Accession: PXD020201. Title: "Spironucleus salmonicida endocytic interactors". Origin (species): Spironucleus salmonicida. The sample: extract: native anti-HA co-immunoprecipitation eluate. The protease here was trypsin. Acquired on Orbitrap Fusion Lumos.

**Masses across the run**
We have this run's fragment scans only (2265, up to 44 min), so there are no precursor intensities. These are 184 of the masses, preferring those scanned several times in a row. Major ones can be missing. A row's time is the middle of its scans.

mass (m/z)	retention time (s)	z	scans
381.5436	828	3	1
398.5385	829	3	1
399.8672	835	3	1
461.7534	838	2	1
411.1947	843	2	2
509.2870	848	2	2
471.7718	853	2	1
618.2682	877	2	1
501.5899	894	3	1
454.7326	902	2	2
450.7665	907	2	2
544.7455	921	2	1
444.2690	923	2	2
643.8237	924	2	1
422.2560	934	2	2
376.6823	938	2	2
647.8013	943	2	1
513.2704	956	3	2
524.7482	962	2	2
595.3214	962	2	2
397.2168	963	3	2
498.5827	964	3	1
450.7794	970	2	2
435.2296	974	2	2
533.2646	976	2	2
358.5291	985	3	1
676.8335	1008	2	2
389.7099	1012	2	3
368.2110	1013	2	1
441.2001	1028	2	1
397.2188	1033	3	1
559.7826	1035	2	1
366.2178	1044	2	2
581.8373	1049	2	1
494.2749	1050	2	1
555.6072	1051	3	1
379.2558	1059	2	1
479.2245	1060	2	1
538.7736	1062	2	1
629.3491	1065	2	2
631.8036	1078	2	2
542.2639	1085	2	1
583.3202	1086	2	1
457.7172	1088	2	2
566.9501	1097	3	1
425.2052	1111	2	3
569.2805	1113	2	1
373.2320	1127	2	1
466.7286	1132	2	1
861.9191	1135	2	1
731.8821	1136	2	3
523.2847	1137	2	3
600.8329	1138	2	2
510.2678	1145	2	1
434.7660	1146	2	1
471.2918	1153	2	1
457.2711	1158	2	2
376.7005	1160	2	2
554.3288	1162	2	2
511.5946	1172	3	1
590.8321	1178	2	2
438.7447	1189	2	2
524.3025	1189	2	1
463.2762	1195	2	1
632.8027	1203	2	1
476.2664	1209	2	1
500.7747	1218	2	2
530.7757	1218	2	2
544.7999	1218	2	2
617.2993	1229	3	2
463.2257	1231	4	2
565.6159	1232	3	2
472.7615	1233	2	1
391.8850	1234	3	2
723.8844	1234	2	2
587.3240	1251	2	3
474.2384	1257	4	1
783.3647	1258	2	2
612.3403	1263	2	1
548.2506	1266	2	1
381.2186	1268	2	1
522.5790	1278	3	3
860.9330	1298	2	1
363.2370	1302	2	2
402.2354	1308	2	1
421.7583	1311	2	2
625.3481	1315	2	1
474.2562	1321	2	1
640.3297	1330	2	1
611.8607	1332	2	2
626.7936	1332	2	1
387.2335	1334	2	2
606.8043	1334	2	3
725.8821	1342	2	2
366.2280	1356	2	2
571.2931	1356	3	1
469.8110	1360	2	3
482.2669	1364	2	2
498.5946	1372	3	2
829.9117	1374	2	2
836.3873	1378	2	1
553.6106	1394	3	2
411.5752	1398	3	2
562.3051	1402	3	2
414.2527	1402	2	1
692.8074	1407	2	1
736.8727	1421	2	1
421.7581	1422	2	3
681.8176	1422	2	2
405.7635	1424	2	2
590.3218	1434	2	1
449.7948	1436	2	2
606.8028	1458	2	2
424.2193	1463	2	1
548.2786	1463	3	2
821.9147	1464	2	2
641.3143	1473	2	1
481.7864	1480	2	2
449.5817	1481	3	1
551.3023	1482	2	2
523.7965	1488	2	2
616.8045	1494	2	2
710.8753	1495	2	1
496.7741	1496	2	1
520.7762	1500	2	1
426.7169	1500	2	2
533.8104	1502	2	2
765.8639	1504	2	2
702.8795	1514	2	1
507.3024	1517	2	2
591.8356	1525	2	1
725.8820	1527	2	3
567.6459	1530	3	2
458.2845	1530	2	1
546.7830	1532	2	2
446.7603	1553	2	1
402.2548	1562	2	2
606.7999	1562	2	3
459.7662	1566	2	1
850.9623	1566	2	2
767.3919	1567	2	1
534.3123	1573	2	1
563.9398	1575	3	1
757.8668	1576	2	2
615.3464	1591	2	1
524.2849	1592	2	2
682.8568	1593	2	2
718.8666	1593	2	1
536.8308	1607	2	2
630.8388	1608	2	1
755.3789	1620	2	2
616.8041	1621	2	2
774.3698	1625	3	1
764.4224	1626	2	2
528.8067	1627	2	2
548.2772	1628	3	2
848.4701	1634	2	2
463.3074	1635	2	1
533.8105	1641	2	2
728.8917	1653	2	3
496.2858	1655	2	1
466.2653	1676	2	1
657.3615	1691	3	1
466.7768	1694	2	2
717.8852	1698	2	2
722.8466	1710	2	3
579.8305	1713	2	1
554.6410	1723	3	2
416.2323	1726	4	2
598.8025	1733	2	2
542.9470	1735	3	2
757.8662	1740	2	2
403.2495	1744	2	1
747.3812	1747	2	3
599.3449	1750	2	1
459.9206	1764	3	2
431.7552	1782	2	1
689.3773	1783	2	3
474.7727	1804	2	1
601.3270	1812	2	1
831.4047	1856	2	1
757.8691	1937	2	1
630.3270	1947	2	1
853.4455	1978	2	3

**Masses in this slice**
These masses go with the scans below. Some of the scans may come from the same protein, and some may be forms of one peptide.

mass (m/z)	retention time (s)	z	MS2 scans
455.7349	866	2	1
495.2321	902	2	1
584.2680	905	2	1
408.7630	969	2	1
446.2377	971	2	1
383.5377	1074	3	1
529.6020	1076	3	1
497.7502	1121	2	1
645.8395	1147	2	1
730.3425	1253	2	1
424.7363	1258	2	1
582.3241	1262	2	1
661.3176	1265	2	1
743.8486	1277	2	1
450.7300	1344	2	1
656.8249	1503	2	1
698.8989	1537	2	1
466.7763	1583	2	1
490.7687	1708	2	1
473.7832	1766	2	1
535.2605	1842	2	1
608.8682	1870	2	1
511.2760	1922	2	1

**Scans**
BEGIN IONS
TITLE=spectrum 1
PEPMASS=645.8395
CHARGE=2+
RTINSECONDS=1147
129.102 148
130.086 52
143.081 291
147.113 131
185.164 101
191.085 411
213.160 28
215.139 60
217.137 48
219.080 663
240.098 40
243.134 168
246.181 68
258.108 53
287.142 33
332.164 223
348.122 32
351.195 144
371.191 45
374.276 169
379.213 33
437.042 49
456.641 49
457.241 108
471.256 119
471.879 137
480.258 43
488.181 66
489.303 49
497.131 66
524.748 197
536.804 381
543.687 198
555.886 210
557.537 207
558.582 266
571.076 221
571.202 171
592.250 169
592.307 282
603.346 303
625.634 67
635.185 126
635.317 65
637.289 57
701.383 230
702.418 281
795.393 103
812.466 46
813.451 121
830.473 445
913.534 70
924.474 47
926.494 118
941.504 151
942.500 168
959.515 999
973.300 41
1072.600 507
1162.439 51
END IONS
Hits: {"SMIEQVNDKVK": 0.99}
Protein: Uncharacterized protein (SS50377_22214, A0A9P8S0Y4)
Marked peaks: y1-H2O (129.102), y1-NH3 (130.086), y1 (147.113), a2 (191.085), internal IE-CO (215.139), b2 (219.080), internal EQ-H2O (240.098), internal IE (243.134), y2 (246.181), internal EQ (258.108), b3 (332.164), internal IEQ (371.191), y3 (374.276), internal VNDK (457.241), y8-H2O(2+) (471.256), y8(2+) (480.258), y4 (489.303), y9(2+) (536.804), y5 (603.346), y6 (702.418), y7-H2O (812.466), y7-NH3 (813.451), y7 (830.473), y8-H2O (941.504), y8-H2O 13C (942.500), y8 (959.515), y9 (1072.600)

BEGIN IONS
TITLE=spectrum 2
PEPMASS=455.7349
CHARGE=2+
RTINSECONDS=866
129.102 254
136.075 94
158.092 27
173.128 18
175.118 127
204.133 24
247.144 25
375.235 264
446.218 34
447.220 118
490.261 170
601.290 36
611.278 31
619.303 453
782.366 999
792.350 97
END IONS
Hits: {"KYEDSIR": 0.99}
Protein: Uncharacterized protein (SS50377_22214, A0A9P8S0Y4)
Marked peaks: Imm-Y (136.075), y1-NH3 (158.092), y1 (175.118), y3 (375.235), prec-NH3(2+) (447.220), y4 (490.261), y5-H2O (601.290), y5 (619.303), y6 (782.366)

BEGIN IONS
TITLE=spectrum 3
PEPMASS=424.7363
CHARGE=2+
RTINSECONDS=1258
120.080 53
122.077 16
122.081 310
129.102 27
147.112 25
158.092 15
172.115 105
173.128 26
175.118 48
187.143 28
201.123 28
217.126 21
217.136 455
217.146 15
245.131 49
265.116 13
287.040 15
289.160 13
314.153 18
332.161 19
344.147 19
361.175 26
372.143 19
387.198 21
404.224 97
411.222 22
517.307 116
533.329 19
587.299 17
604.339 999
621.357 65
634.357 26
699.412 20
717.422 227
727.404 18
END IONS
Hits: {"MLSIQTR": 0.99}
Protein: a variant or close relative of Uncharacterized protein (SS50377_22214, A0A9P8S0Y4)
Marked peaks: y1-NH3 (158.092), internal LS-CO (173.128), y1 (175.118), internal LS (201.123), a2 (217.136), b2 (245.131), b3-H2O (314.153), b3 (332.161), y3-NH3 (387.198), y3 (404.224), y4 (517.307), y5 (604.339), y6-H2O (699.412), y6 (717.422)

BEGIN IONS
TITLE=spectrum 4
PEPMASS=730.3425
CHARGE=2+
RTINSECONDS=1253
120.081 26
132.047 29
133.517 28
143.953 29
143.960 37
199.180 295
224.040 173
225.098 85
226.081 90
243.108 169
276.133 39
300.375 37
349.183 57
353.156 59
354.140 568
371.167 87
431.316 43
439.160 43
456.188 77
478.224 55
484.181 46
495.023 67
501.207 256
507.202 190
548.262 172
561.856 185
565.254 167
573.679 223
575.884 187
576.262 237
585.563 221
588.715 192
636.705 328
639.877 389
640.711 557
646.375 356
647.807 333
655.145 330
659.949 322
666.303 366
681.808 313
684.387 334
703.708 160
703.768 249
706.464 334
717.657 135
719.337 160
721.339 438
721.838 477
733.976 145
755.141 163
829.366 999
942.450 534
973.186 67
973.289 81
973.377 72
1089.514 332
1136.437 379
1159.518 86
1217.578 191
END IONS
Hits: {"QNQFIYTSESSR": 0.99}
Protein: a variant or close relative of Uncharacterized protein (SS50377_22214, A0A9P8S0Y4)
Marked peaks: Imm-F (120.081), b2-H2O (225.098), b2-NH3 (226.081), b2 (243.108), y3 (349.183), b3-H2O (353.156), b3-NH3 (354.140), b3 (371.167), y4 (478.224), b4-NH3 (501.207), y5 (565.254), y6 (666.303), prec-H2O(2+) (721.339), prec-H2O(2+) 13C (721.838), y7 (829.366), y8 (942.450), y9 (1089.514), y10 (1217.578)

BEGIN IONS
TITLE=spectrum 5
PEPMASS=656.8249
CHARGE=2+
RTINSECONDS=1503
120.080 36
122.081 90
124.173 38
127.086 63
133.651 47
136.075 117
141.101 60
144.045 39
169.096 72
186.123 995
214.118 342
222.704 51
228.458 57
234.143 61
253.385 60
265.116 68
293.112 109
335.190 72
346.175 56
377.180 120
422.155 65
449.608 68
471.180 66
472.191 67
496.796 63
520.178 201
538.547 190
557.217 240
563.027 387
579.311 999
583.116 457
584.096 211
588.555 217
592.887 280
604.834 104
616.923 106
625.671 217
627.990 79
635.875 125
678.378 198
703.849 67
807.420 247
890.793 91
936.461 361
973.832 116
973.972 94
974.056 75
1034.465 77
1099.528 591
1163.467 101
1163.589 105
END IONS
Hits: {"NVYEEVPFTSK": 0.99}
Protein: a variant or close relative of Uncharacterized protein (SS50377_22214, A0A9P8S0Y4)
Marked peaks: Imm-F (120.080), Imm-Y (136.075), a2 (186.123), b2 (214.118), y2 (234.143), internal YE-CO (265.116), internal YE (293.112), y3 (335.190), internal PFT (346.175), b3 (377.180), internal YEE (422.155), y5 (579.311), y6 (678.378), y7 (807.420), y8 (936.461), y9 (1099.528)

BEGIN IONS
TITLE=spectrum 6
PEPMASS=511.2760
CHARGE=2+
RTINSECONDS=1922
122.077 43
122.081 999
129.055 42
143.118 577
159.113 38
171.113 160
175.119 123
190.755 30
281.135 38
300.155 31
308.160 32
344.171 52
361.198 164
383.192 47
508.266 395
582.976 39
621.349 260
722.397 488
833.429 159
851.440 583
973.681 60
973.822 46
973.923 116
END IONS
Hits: {"GIETIFWR": 0.99}
Protein: Uncharacterized protein (SS50377_22214, A0A9P8S0Y4)
Marked peaks: a2 (143.118), b2 (171.113), y1 (175.119), b3 (300.155), y2-NH3 (344.171), y2 (361.198), b4-H2O (383.192), y3 (508.266), y4 (621.349), y5 (722.397), y6-H2O (833.429), y6 (851.440)

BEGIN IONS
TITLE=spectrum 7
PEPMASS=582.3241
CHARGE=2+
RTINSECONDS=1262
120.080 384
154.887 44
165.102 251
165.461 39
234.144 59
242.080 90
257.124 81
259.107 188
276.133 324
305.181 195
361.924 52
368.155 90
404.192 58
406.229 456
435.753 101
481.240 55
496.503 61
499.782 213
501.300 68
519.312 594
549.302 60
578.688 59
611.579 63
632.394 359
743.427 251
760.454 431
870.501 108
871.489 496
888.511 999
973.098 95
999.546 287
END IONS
Hits: {"FQQQILTASK": 0.99}
Protein: a variant or close relative of Uncharacterized protein (SS50377_22214, A0A9P8S0Y4)
Marked peaks: Imm-F (120.080), y2 (234.144), internal QQ (257.124), b2-NH3 (259.107), b2 (276.133), y3 (305.181), b3 (404.192), y4 (406.229), y8-H2O(2+) (435.753), y9-H2O(2+) (499.782), y5-H2O (501.300), y5 (519.312), y6 (632.394), y7-NH3 (743.427), y7 (760.454), y8-H2O (870.501), y8-NH3 (871.489), y8 (888.511), y9-NH3 (999.546)

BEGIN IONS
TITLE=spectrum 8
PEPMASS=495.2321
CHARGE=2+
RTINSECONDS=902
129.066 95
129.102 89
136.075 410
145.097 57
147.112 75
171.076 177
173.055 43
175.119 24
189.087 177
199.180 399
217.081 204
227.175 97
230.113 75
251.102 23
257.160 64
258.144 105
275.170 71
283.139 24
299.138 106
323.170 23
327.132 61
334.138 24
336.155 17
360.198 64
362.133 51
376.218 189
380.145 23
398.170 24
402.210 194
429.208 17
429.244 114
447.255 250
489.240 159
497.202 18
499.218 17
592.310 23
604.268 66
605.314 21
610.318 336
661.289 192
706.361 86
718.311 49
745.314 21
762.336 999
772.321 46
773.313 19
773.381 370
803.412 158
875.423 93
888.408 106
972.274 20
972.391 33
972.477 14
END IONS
Hits: {"TDYYATQK": 0.99}
Protein: Uncharacterized protein (SS50377_22214, A0A9P8S0Y4)
Marked peaks: y1-H2O (129.102), Imm-Y (136.075), y1 (147.112), a2 (189.087), b2 (217.081), internal TQ (230.113), y2-H2O (257.160), y2-NH3 (258.144), y2 (275.170), internal YY-CO (299.138), internal YY (327.132), internal YAT (336.155), b3-H2O (362.133), y3 (376.218), b3 (380.145), internal YYA (398.170), y4-H2O (429.244), y4 (447.255), internal YYAT (499.218), y5-H2O (592.310), y5 (610.318), y6 (773.381), y7 (888.408)

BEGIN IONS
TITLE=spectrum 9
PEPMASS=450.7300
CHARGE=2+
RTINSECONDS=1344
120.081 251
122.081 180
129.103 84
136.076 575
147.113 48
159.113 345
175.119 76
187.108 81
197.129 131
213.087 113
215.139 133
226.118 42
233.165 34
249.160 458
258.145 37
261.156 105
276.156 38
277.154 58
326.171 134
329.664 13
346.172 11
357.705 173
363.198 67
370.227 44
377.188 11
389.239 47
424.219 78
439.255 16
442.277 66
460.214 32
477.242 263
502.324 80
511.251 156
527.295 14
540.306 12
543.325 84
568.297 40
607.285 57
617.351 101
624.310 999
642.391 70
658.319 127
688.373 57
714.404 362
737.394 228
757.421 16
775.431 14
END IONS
Hits: {"YLFNSTR": 0.75, "something else": 0.25}
Protein: a variant or close relative of Uncharacterized protein (SS50377_22214, A0A9P8S0Y4), if the peptide is right
Marked peaks: Imm-F (120.081), Imm-Y (136.076), y1 (175.119), a2 (249.160), b2 (277.154), y3-NH3 (346.172), y3 (363.198), b3 (424.219), y4-NH3 (460.214), y4 (477.242), b5-H2O (607.285), y5 (624.310), y6 (737.394)

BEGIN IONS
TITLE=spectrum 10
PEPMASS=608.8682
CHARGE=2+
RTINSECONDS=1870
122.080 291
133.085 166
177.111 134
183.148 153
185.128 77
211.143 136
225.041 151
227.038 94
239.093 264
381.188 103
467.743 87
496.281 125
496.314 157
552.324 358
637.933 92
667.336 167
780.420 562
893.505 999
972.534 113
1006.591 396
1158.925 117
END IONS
Hits: {"IPILINTGFTK": 0.99}
Protein: Uncharacterized protein (SS50377_22214, A0A9P8S0Y4)
Marked peaks: a2 (183.148), b2 (211.143), y10(2+) (552.324), y6 (667.336), y7 (780.420), y8 (893.505), y9 (1006.591)

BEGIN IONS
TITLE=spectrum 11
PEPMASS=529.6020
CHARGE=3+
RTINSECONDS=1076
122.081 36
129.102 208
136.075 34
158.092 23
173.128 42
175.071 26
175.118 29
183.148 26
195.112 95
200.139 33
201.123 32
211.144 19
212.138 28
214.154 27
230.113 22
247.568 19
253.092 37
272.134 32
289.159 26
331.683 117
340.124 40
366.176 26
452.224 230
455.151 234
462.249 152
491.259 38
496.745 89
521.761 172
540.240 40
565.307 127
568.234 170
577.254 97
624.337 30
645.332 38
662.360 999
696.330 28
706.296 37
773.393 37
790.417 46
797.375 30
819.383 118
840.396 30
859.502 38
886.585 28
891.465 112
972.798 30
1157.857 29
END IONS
Hits: {"DSHDLKTQPLYNR": 0.99}
Protein: Uncharacterized protein (SS50377_22214, A0A9P8S0Y4)
Marked peaks: Imm-Y (136.075), y1-NH3 (158.092), a2 (175.071), y1 (175.118), internal PL-CO (183.148), internal PL (211.144), internal TQ (230.113), internal HD (253.092), y2-NH3 (272.134), y2 (289.159), y5(2+) (331.683), b3 (340.124), internal HDL (366.176), y3 (452.224), b4 (455.151), y11(3+) (462.249), y12(3+) (491.259), a5 (540.240), y4 (565.307), b5 (568.234), y10(2+) (624.337), y5-NH3 (645.332), y5 (662.360), b6 (696.330), y6-NH3 (773.393), y6 (790.417), b7 (797.375), y7 (891.465)

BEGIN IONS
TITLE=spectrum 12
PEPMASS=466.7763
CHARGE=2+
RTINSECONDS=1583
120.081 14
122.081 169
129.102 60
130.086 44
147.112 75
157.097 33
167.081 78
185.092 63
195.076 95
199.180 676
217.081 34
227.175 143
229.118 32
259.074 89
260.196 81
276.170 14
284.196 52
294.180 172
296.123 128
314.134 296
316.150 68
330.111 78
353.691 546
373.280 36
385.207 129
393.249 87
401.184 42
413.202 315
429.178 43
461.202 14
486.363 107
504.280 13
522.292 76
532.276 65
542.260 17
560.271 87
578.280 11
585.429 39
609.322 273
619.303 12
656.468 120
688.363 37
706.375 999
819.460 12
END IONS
Hits: {"LIPSEVFK": 0.99}
Protein: Uncharacterized protein (SS50377_22214, A0A9P8S0Y4)
Marked peaks: Imm-F (120.081), y1-H2O (129.102), y1-NH3 (130.086), y1 (147.112), internal PS-CO (157.097), internal PS-H2O (167.081), internal PS (185.092), a2 (199.180), internal SE (217.081), b2 (227.175), internal EV (229.118), y2-H2O (276.170), y2 (294.180), internal PSE-H2O (296.123), internal PSE (314.134), internal SEV (316.150), y6(2+) (353.691), y3 (393.249), internal PSEV (413.202), y4-H2O (504.280), y4 (522.292), internal PSEVF (560.271), y5 (609.322), y6-H2O (688.363), y6 (706.375), y7 (819.460)

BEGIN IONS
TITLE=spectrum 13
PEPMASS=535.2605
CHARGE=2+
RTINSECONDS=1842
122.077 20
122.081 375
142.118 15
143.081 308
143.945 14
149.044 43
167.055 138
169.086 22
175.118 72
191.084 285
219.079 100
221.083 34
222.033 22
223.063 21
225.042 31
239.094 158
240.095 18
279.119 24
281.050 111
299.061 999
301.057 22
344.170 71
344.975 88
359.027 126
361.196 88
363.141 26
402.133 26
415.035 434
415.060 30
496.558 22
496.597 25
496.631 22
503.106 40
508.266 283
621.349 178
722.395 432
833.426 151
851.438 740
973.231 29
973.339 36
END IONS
Hits: {"SMETIFWR": 0.99}
Protein: a variant or close relative of Uncharacterized protein (SS50377_22214, A0A9P8S0Y4)
Marked peaks: y1 (175.118), a2 (191.084), b2 (219.079), y2-NH3 (344.170), y2 (361.196), y3 (508.266), y4 (621.349), y5 (722.395), y6-H2O (833.426), y6 (851.438)

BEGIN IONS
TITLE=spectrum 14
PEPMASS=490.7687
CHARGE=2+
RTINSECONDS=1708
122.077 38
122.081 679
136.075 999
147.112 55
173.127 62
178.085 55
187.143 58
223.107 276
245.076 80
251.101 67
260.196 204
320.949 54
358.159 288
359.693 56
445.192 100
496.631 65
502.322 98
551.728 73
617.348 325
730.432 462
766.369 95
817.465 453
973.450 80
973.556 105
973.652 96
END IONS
Hits: {"YSIDEILK": 0.99}
Protein: Uncharacterized protein (SS50377_22214, A0A9P8S0Y4)
Marked peaks: Imm-Y (136.075), y1 (147.112), a2 (223.107), internal DE (245.076), b2 (251.101), y2 (260.196), internal IDE (358.159), internal SIDE (445.192), y4 (502.322), y5 (617.348), y6 (730.432), y7 (817.465)

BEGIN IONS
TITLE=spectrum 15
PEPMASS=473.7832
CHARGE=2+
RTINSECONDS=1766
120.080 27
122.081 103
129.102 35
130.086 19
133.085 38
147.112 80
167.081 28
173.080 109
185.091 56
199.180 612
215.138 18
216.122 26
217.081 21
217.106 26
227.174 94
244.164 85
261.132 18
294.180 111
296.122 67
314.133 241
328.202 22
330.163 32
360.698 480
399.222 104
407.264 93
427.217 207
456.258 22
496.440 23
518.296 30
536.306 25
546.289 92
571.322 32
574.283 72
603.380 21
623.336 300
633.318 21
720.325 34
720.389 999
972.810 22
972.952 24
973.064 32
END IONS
Hits: {"LIPSELFK": 0.99}
Protein: a variant or close relative of Uncharacterized protein (SS50377_22214, A0A9P8S0Y4)
Marked peaks: Imm-F (120.080), y1-H2O (129.102), y1-NH3 (130.086), y1 (147.112), internal PS-H2O (167.081), internal PS (185.091), a2 (199.180), internal SE (217.081), b2 (227.174), y2 (294.180), internal PSE-H2O (296.122), internal PSE (314.133), internal SEL (330.163), y6(2+) (360.698), y3 (407.264), internal IPSE (427.217), y4-H2O (518.296), y4 (536.306), internal PSELF (574.283), y5 (623.336), y6 (720.389)

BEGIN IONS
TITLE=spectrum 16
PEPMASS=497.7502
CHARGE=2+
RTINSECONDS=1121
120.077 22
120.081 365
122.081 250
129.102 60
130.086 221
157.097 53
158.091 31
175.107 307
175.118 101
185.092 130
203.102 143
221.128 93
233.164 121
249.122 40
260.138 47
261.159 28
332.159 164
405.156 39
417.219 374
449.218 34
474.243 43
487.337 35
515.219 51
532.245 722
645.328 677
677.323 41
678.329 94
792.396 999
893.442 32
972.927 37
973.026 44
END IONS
Hits: {"TTFIDQNR": 0.99}
Protein: Uncharacterized protein (SS50377_22214, A0A9P8S0Y4)
Marked peaks: Imm-F (120.081), y1-NH3 (158.091), a2 (175.107), y1 (175.118), b2-H2O (185.092), b2 (203.102), internal TF-CO (221.128), internal FI-CO (233.164), internal TF (249.122), internal FI (261.159), b3-H2O (332.159), y3 (417.219), y4-NH3 (515.219), y4 (532.245), y5 (645.328), y6 (792.396), y7 (893.442)

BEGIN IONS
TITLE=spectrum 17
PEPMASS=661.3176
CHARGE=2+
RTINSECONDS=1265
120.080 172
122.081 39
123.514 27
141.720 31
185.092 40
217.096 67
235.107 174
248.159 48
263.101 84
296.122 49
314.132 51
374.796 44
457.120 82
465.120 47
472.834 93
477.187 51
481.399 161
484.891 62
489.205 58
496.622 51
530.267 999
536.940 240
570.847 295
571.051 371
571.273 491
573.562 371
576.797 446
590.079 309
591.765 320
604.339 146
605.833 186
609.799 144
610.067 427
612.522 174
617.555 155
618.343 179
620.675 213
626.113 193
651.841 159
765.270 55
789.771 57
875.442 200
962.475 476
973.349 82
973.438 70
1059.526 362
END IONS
Hits: {"FDPSEQLEQTK": 0.99}
Protein: Uncharacterized protein (SS50377_22214, A0A9P8S0Y4)
Marked peaks: Imm-F (120.080), a2 (235.107), y2 (248.159), b2 (263.101), internal PSE-H2O (296.122), internal PSE (314.132), y9(2+) (530.267), y5 (618.343), y7 (875.442), y8 (962.475), y9 (1059.526)

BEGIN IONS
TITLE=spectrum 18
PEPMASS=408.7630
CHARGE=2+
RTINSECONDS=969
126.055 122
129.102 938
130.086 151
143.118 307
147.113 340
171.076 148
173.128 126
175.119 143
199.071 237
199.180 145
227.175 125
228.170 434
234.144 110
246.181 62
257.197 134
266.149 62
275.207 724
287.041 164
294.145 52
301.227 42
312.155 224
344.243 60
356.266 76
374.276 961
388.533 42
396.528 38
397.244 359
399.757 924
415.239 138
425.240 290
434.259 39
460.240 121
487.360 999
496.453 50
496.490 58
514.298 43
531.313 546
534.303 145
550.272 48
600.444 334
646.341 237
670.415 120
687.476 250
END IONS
Hits: {"ESLIVKK": 0.98}
Protein: Uncharacterized protein (SS50377_22214, A0A9P8S0Y4)
Marked peaks: y1-H2O (129.102), y1-NH3 (130.086), y1 (147.113), b2-H2O (199.071), internal LI-CO (199.180), internal LI (227.175), internal VK (228.170), y2-H2O (257.197), y2 (275.207), b3-H2O (312.155), y6(2+) (344.243), y3-H2O (356.266), y3 (374.276), prec-H2O(2+) (399.757), b4-H2O (425.240), y4 (487.360), y5 (600.444), b6 (670.415), y6 (687.476)

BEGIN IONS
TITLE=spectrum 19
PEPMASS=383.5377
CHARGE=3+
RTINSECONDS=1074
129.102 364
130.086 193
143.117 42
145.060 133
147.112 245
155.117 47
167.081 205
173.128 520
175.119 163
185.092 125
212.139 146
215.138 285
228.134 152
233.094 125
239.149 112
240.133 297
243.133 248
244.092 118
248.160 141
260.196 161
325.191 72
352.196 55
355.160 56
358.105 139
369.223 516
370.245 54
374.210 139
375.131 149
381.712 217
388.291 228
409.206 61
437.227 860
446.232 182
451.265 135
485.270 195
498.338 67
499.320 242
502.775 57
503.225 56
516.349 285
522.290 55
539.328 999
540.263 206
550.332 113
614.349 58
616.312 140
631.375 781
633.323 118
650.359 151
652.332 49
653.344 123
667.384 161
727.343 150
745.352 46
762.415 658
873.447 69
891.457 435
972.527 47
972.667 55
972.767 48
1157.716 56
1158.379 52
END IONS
Hits: {"GSIEMDQKLK": 0.99}
Protein: Uncharacterized protein (SS50377_22214, A0A9P8S0Y4)
Marked peaks: y1-H2O (129.102), y1-NH3 (130.086), b2 (145.060), y1 (147.112), internal IE-CO (215.138), b3-H2O (240.133), internal IE (243.133), internal DQ (244.092), y2 (260.196), internal QKL (370.245), internal MDQ (375.131), y6(2+) (381.712), y3 (388.291), y7-H2O(2+) (437.227), y7(2+) (446.232), internal DQKL (485.270), y4-H2O (498.338), y4-NH3 (499.320), y8(2+) (502.775), internal MDQK (503.225), y4 (516.349), y5-NH3 (614.349), y5 (631.375), y6 (762.415), y7-H2O (873.447), y7 (891.457)

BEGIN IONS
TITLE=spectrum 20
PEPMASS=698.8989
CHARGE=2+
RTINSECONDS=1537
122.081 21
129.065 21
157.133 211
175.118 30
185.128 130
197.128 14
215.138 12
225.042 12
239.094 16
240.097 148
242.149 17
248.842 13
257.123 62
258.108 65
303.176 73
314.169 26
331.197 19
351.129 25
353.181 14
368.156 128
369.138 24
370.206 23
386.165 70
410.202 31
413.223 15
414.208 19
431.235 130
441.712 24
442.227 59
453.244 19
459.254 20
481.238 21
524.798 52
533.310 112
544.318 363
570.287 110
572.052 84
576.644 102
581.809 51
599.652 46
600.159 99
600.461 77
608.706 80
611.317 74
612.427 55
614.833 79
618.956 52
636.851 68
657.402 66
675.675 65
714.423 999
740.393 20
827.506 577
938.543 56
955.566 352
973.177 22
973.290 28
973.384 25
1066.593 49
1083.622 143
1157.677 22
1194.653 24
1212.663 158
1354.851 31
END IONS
Hits: {"AIEQQIGILQQR": 0.99}
Protein: Uncharacterized protein (SS50377_22214, A0A9P8S0Y4)
Marked peaks: a2 (157.133), y1 (175.118), b2 (185.128), internal EQ-H2O (240.097), internal QI (242.149), internal QQ (257.123), internal EQ (258.108), y2 (303.176), b3 (314.169), internal EQQ-H2O (368.156), internal QQI (370.206), internal EQQ (386.165), y3-H2O (413.223), y3-NH3 (414.208), y3 (431.235), b4 (442.227), y4 (544.318), b5 (570.287), y5 (657.402), y6 (714.423), b7 (740.393), y7 (827.506), y8-NH3 (938.543), y8 (955.566), y9-NH3 (1066.593), y9 (1083.622), y10-H2O (1194.653), y10 (1212.663)

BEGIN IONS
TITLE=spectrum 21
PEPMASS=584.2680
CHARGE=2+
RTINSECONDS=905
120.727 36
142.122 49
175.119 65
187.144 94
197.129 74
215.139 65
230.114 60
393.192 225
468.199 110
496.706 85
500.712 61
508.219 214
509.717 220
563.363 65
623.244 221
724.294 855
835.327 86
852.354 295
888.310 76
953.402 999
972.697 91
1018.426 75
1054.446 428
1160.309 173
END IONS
Hits: {"ITTQTDDSMR": 0.99}
Protein: a variant or close relative of Uncharacterized protein (SS50377_22214, A0A9P8S0Y4)
Marked peaks: y1 (175.119), a2 (187.144), b2-H2O (197.129), b2 (215.139), internal TQ (230.114), y3 (393.192), y8-H2O(2+) (468.199), y4 (508.219), y5 (623.244), y6 (724.294), y7-NH3 (835.327), y7 (852.354), y8 (953.402), y9 (1054.446)

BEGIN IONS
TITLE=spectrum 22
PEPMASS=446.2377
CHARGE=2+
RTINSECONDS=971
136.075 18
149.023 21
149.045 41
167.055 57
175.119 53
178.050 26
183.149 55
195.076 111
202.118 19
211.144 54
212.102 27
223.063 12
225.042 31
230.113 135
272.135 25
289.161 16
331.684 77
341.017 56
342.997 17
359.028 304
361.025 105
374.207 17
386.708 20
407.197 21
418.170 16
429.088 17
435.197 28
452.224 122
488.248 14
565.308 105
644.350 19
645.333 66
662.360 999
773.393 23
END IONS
Compared with scan 11, this peptide measures about 695.32 Da lighter. Recurring here: scan 11's y1, y2, y3, y4, y5 and y5(2+).
Hits: {"TQPLYNR": 0.99}
Protein: Uncharacterized protein (SS50377_22214, A0A9P8S0Y4)
Marked peaks: Imm-Y (136.075), y1 (175.119), internal PL-CO (183.149), a2 (202.118), internal PL (211.144), b2-H2O (212.102), b2 (230.113), y2-NH3 (272.135), y2 (289.161), y5(2+) (331.684), internal PLY (374.207), y3-NH3 (435.197), y3 (452.224), internal PLYN (488.248), y4 (565.308), y5-NH3 (645.333), y5 (662.360), y6-NH3 (773.393)

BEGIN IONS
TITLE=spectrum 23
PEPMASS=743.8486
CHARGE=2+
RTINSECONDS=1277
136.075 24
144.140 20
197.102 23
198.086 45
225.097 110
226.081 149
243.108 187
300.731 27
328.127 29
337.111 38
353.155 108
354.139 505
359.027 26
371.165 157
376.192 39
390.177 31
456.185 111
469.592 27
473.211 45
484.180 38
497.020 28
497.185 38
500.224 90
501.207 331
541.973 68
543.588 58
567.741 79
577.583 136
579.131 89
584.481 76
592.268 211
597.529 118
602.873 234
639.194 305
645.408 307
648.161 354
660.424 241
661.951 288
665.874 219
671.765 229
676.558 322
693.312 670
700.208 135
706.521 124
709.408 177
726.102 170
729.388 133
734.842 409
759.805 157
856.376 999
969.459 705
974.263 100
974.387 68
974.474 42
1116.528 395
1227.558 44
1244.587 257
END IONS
Hits: {"QNQFLYTSENSR": 0.99}
Protein: Uncharacterized protein (SS50377_22214, A0A9P8S0Y4)
Marked peaks: Imm-Y (136.075), b2-H2O (225.097), b2-NH3 (226.081), b2 (243.108), b3-H2O (353.155), b3-NH3 (354.139), b3 (371.165), y3 (376.192), internal NQF (390.177), b4-H2O (500.224), b4-NH3 (501.207), y5 (592.268), y6 (693.312), prec-H2O(2+) (734.842), y7 (856.376), y8 (969.459), y9 (1116.528), y10-NH3 (1227.558), y10 (1244.587)

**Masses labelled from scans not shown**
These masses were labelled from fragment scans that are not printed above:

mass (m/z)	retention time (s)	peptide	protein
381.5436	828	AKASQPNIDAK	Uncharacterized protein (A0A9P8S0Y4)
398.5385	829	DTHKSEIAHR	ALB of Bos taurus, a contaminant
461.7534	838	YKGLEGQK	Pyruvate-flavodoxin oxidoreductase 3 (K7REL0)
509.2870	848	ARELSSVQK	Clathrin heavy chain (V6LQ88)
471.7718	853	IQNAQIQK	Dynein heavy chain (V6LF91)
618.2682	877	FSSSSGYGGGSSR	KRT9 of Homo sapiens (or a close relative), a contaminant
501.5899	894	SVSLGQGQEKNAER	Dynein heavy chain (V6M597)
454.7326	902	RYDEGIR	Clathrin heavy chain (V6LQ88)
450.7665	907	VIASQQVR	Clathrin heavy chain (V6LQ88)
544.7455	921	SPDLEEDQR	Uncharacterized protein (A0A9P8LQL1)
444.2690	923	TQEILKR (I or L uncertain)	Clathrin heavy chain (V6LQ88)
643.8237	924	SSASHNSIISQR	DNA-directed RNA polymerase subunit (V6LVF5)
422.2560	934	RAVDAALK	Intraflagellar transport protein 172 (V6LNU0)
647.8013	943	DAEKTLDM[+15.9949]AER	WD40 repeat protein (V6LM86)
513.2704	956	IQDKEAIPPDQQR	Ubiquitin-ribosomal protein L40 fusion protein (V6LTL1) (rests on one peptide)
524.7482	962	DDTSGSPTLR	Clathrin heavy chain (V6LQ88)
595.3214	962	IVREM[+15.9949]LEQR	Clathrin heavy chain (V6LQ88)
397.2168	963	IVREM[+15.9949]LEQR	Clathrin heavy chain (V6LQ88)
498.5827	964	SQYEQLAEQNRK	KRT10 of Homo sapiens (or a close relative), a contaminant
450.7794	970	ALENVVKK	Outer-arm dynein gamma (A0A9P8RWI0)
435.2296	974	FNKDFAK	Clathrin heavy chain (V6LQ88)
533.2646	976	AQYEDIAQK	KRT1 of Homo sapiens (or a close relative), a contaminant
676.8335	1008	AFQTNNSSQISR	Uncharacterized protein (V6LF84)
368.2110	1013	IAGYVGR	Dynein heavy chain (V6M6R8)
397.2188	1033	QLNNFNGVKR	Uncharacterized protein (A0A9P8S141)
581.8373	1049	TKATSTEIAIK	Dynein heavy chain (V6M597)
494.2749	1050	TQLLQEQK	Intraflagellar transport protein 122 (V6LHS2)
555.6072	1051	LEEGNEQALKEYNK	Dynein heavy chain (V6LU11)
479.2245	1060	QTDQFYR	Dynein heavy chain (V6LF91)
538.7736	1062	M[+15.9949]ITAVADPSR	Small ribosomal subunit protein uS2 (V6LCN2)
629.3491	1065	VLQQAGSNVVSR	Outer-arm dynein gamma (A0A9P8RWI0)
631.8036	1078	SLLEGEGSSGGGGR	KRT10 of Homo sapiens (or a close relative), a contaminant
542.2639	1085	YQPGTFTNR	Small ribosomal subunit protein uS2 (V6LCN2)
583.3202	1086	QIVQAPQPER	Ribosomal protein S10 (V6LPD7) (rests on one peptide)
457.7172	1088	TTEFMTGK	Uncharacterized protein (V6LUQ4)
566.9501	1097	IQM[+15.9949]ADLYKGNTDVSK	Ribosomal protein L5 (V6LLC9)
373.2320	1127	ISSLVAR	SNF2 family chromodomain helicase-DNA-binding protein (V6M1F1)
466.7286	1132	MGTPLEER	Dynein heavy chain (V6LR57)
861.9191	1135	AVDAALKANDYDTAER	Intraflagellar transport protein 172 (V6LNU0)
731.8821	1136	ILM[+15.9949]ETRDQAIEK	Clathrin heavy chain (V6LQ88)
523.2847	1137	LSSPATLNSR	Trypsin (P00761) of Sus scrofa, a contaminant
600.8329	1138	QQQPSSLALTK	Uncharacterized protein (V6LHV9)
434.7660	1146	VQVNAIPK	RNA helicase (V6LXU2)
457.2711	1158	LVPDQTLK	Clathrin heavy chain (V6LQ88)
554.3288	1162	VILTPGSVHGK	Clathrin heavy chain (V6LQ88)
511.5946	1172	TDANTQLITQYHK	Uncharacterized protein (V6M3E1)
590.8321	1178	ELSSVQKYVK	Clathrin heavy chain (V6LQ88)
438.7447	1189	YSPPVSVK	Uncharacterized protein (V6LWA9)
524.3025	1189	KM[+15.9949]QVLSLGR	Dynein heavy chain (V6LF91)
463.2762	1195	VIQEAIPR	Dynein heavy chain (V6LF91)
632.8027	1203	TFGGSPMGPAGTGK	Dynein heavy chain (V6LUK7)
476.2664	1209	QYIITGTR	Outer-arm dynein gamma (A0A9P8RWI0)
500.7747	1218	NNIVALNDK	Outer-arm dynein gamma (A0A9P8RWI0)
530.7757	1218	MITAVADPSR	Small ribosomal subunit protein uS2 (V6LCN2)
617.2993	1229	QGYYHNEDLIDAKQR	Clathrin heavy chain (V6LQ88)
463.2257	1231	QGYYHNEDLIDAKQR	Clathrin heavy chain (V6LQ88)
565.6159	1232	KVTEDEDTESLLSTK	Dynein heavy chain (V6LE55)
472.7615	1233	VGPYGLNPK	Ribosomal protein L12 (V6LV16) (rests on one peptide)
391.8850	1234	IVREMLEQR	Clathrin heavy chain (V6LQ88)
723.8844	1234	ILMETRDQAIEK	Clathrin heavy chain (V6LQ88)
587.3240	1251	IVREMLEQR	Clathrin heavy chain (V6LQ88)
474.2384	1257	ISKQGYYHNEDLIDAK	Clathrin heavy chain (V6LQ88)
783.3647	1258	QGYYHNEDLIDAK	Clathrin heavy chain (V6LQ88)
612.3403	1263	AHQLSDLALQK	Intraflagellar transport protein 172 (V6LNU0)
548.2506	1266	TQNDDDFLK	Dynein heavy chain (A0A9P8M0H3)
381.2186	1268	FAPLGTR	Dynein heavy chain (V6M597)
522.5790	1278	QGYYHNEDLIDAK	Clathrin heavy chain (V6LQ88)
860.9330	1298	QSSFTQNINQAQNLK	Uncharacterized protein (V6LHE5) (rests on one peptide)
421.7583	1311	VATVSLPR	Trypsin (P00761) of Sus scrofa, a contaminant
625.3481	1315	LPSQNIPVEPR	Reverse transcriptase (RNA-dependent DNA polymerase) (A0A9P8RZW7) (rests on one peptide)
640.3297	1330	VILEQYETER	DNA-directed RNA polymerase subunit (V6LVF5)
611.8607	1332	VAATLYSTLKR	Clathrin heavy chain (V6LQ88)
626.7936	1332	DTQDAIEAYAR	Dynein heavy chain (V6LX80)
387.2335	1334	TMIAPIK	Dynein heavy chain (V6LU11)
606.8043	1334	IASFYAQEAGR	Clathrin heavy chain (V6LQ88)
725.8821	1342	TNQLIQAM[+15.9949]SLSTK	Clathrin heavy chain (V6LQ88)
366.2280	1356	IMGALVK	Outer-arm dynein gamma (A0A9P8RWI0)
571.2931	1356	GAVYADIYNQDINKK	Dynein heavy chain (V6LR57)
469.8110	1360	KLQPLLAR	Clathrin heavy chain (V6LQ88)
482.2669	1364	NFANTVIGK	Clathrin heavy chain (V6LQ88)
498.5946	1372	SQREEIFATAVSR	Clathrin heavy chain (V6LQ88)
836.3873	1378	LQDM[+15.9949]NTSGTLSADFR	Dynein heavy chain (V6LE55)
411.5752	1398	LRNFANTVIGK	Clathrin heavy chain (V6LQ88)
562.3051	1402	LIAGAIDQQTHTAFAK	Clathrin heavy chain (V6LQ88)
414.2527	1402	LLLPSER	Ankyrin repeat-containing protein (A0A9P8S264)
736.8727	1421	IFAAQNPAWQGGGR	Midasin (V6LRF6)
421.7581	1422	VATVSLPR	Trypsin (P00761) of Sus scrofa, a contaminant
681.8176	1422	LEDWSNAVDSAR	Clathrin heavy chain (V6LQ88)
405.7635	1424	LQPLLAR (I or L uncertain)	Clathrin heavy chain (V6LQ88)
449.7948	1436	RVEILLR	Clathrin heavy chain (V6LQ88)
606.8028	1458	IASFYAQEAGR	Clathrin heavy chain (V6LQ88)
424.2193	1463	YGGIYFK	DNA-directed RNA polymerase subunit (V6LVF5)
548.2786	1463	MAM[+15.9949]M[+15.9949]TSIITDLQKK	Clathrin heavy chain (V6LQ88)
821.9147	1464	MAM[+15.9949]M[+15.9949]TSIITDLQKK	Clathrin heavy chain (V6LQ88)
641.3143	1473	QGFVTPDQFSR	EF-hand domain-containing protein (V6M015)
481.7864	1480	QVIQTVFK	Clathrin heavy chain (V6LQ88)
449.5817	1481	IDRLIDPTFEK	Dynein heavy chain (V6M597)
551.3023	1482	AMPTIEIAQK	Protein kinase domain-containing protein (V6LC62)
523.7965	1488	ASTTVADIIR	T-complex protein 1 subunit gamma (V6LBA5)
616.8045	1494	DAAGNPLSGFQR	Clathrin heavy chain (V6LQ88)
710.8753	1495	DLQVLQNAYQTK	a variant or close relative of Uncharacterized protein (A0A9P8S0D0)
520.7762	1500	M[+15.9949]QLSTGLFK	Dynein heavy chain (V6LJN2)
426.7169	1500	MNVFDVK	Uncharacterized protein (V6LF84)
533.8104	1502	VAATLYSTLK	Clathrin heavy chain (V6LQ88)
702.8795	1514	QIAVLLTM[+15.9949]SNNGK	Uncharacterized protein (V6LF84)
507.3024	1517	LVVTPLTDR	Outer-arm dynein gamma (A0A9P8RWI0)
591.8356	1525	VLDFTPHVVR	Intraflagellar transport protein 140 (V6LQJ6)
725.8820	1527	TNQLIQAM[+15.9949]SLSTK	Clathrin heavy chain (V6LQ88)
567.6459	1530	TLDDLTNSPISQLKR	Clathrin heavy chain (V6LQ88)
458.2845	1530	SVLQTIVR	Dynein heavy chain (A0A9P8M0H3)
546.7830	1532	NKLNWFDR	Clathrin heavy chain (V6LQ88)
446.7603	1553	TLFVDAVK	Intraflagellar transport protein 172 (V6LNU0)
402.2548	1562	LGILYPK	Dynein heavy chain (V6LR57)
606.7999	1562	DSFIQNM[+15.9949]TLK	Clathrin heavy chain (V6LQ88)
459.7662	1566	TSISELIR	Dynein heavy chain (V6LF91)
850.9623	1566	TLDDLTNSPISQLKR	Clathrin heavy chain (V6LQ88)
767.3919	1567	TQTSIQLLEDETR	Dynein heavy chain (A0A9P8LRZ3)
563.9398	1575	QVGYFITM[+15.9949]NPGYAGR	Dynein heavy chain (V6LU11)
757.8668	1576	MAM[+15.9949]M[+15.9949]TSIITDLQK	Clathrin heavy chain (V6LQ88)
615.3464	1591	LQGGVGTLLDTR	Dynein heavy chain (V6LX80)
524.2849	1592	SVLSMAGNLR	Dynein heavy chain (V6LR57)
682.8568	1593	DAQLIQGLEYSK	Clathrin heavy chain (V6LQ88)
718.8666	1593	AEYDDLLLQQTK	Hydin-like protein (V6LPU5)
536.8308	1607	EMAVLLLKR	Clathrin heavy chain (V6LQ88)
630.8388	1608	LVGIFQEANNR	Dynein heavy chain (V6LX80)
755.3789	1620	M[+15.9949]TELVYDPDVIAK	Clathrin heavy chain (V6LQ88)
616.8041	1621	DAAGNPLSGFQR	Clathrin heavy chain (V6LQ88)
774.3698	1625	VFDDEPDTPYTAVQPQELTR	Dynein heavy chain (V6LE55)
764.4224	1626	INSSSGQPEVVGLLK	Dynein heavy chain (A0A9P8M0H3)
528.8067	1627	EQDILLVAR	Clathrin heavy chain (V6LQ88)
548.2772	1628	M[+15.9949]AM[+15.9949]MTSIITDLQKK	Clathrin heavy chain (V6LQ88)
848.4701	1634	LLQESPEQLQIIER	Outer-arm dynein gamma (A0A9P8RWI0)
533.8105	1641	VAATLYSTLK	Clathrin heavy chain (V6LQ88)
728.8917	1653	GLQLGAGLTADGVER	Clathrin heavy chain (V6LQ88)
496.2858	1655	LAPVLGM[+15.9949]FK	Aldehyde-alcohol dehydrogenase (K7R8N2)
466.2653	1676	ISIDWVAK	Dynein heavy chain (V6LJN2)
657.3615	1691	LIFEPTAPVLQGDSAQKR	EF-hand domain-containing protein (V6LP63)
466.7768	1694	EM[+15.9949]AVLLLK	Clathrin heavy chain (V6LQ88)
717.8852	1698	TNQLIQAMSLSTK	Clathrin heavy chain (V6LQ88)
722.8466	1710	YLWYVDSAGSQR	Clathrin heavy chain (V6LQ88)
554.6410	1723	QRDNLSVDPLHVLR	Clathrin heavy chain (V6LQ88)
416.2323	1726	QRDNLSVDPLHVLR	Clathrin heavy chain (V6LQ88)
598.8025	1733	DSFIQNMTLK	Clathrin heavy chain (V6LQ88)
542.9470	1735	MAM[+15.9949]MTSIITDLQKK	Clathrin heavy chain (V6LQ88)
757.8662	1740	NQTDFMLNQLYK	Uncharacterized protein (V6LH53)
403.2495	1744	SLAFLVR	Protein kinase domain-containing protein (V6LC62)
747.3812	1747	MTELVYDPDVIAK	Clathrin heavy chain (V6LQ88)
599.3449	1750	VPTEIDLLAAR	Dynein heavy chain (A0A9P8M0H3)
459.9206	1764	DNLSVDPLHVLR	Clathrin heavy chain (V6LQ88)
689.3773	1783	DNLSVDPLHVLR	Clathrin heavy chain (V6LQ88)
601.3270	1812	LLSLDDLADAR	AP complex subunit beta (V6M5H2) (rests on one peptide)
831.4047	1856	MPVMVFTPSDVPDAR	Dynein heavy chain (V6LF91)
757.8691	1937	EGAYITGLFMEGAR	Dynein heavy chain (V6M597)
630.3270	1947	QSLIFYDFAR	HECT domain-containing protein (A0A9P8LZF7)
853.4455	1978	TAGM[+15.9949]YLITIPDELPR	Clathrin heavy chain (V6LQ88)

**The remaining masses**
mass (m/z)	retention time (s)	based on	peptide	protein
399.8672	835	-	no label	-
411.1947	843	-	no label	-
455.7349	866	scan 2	KYEDSIR	Uncharacterized protein (A0A9P8S0Y4)
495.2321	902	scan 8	TDYYATQK	Uncharacterized protein (A0A9P8S0Y4)
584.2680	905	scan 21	ITTQTDDSMR	a variant or close relative of Uncharacterized protein (A0A9P8S0Y4)
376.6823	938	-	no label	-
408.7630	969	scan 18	ESLIVKK	Uncharacterized protein (A0A9P8S0Y4)
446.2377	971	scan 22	TQPLYNR	Uncharacterized protein (A0A9P8S0Y4)
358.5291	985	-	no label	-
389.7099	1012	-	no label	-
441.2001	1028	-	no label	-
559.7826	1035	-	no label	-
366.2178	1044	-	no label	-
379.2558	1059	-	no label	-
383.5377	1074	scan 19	GSIEMDQKLK	Uncharacterized protein (A0A9P8S0Y4)
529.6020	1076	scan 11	DSHDLKTQPLYNR	Uncharacterized protein (A0A9P8S0Y4)
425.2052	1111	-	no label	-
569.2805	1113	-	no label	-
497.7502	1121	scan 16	TTFIDQNR	Uncharacterized protein (A0A9P8S0Y4)
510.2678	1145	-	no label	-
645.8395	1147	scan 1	SMIEQVNDKVK	Uncharacterized protein (A0A9P8S0Y4)
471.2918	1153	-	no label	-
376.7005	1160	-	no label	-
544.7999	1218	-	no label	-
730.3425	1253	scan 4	QNQFIYTSESSR	a variant or close relative of Uncharacterized protein (A0A9P8S0Y4)
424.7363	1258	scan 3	MLSIQTR	a variant or close relative of Uncharacterized protein (A0A9P8S0Y4)
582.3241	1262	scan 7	FQQQILTASK	a variant or close relative of Uncharacterized protein (A0A9P8S0Y4)
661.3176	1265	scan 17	FDPSEQLEQTK	Uncharacterized protein (A0A9P8S0Y4)
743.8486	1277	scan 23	QNQFLYTSENSR	Uncharacterized protein (A0A9P8S0Y4)
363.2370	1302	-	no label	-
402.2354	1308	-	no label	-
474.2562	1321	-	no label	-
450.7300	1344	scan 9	YLFNSTR (uncertain)	a variant or close relative of Uncharacterized protein (A0A9P8S0Y4), if the peptide is right
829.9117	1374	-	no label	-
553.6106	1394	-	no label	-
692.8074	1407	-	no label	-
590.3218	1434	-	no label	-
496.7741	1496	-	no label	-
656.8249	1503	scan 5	NVYEEVPFTSK	a variant or close relative of Uncharacterized protein (A0A9P8S0Y4)
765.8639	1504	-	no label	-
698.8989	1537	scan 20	AIEQQIGILQQR	Uncharacterized protein (A0A9P8S0Y4)
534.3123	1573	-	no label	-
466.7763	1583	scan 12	LIPSEVFK	Uncharacterized protein (A0A9P8S0Y4)
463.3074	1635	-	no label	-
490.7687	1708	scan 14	YSIDEILK	Uncharacterized protein (A0A9P8S0Y4)
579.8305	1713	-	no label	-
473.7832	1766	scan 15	LIPSELFK	a variant or close relative of Uncharacterized protein (A0A9P8S0Y4)
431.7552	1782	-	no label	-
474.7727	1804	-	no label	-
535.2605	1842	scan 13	SMETIFWR	a variant or close relative of Uncharacterized protein (A0A9P8S0Y4)
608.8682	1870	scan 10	IPILINTGFTK	Uncharacterized protein (A0A9P8S0Y4)
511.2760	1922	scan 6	GIETIFWR	Uncharacterized protein (A0A9P8S0Y4)

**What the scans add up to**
- Scans 1, 2, 3, 4, 5, 6, 7, 8, 10, 11, 12, 13, 14, 15, 16, 17, 18, 19, 20, 21, 22 and 23: 22 peptides of Uncharacterized protein (SS50377_22214, A0A9P8S0Y4) or of its close relatives. Scan 9 may belong here too.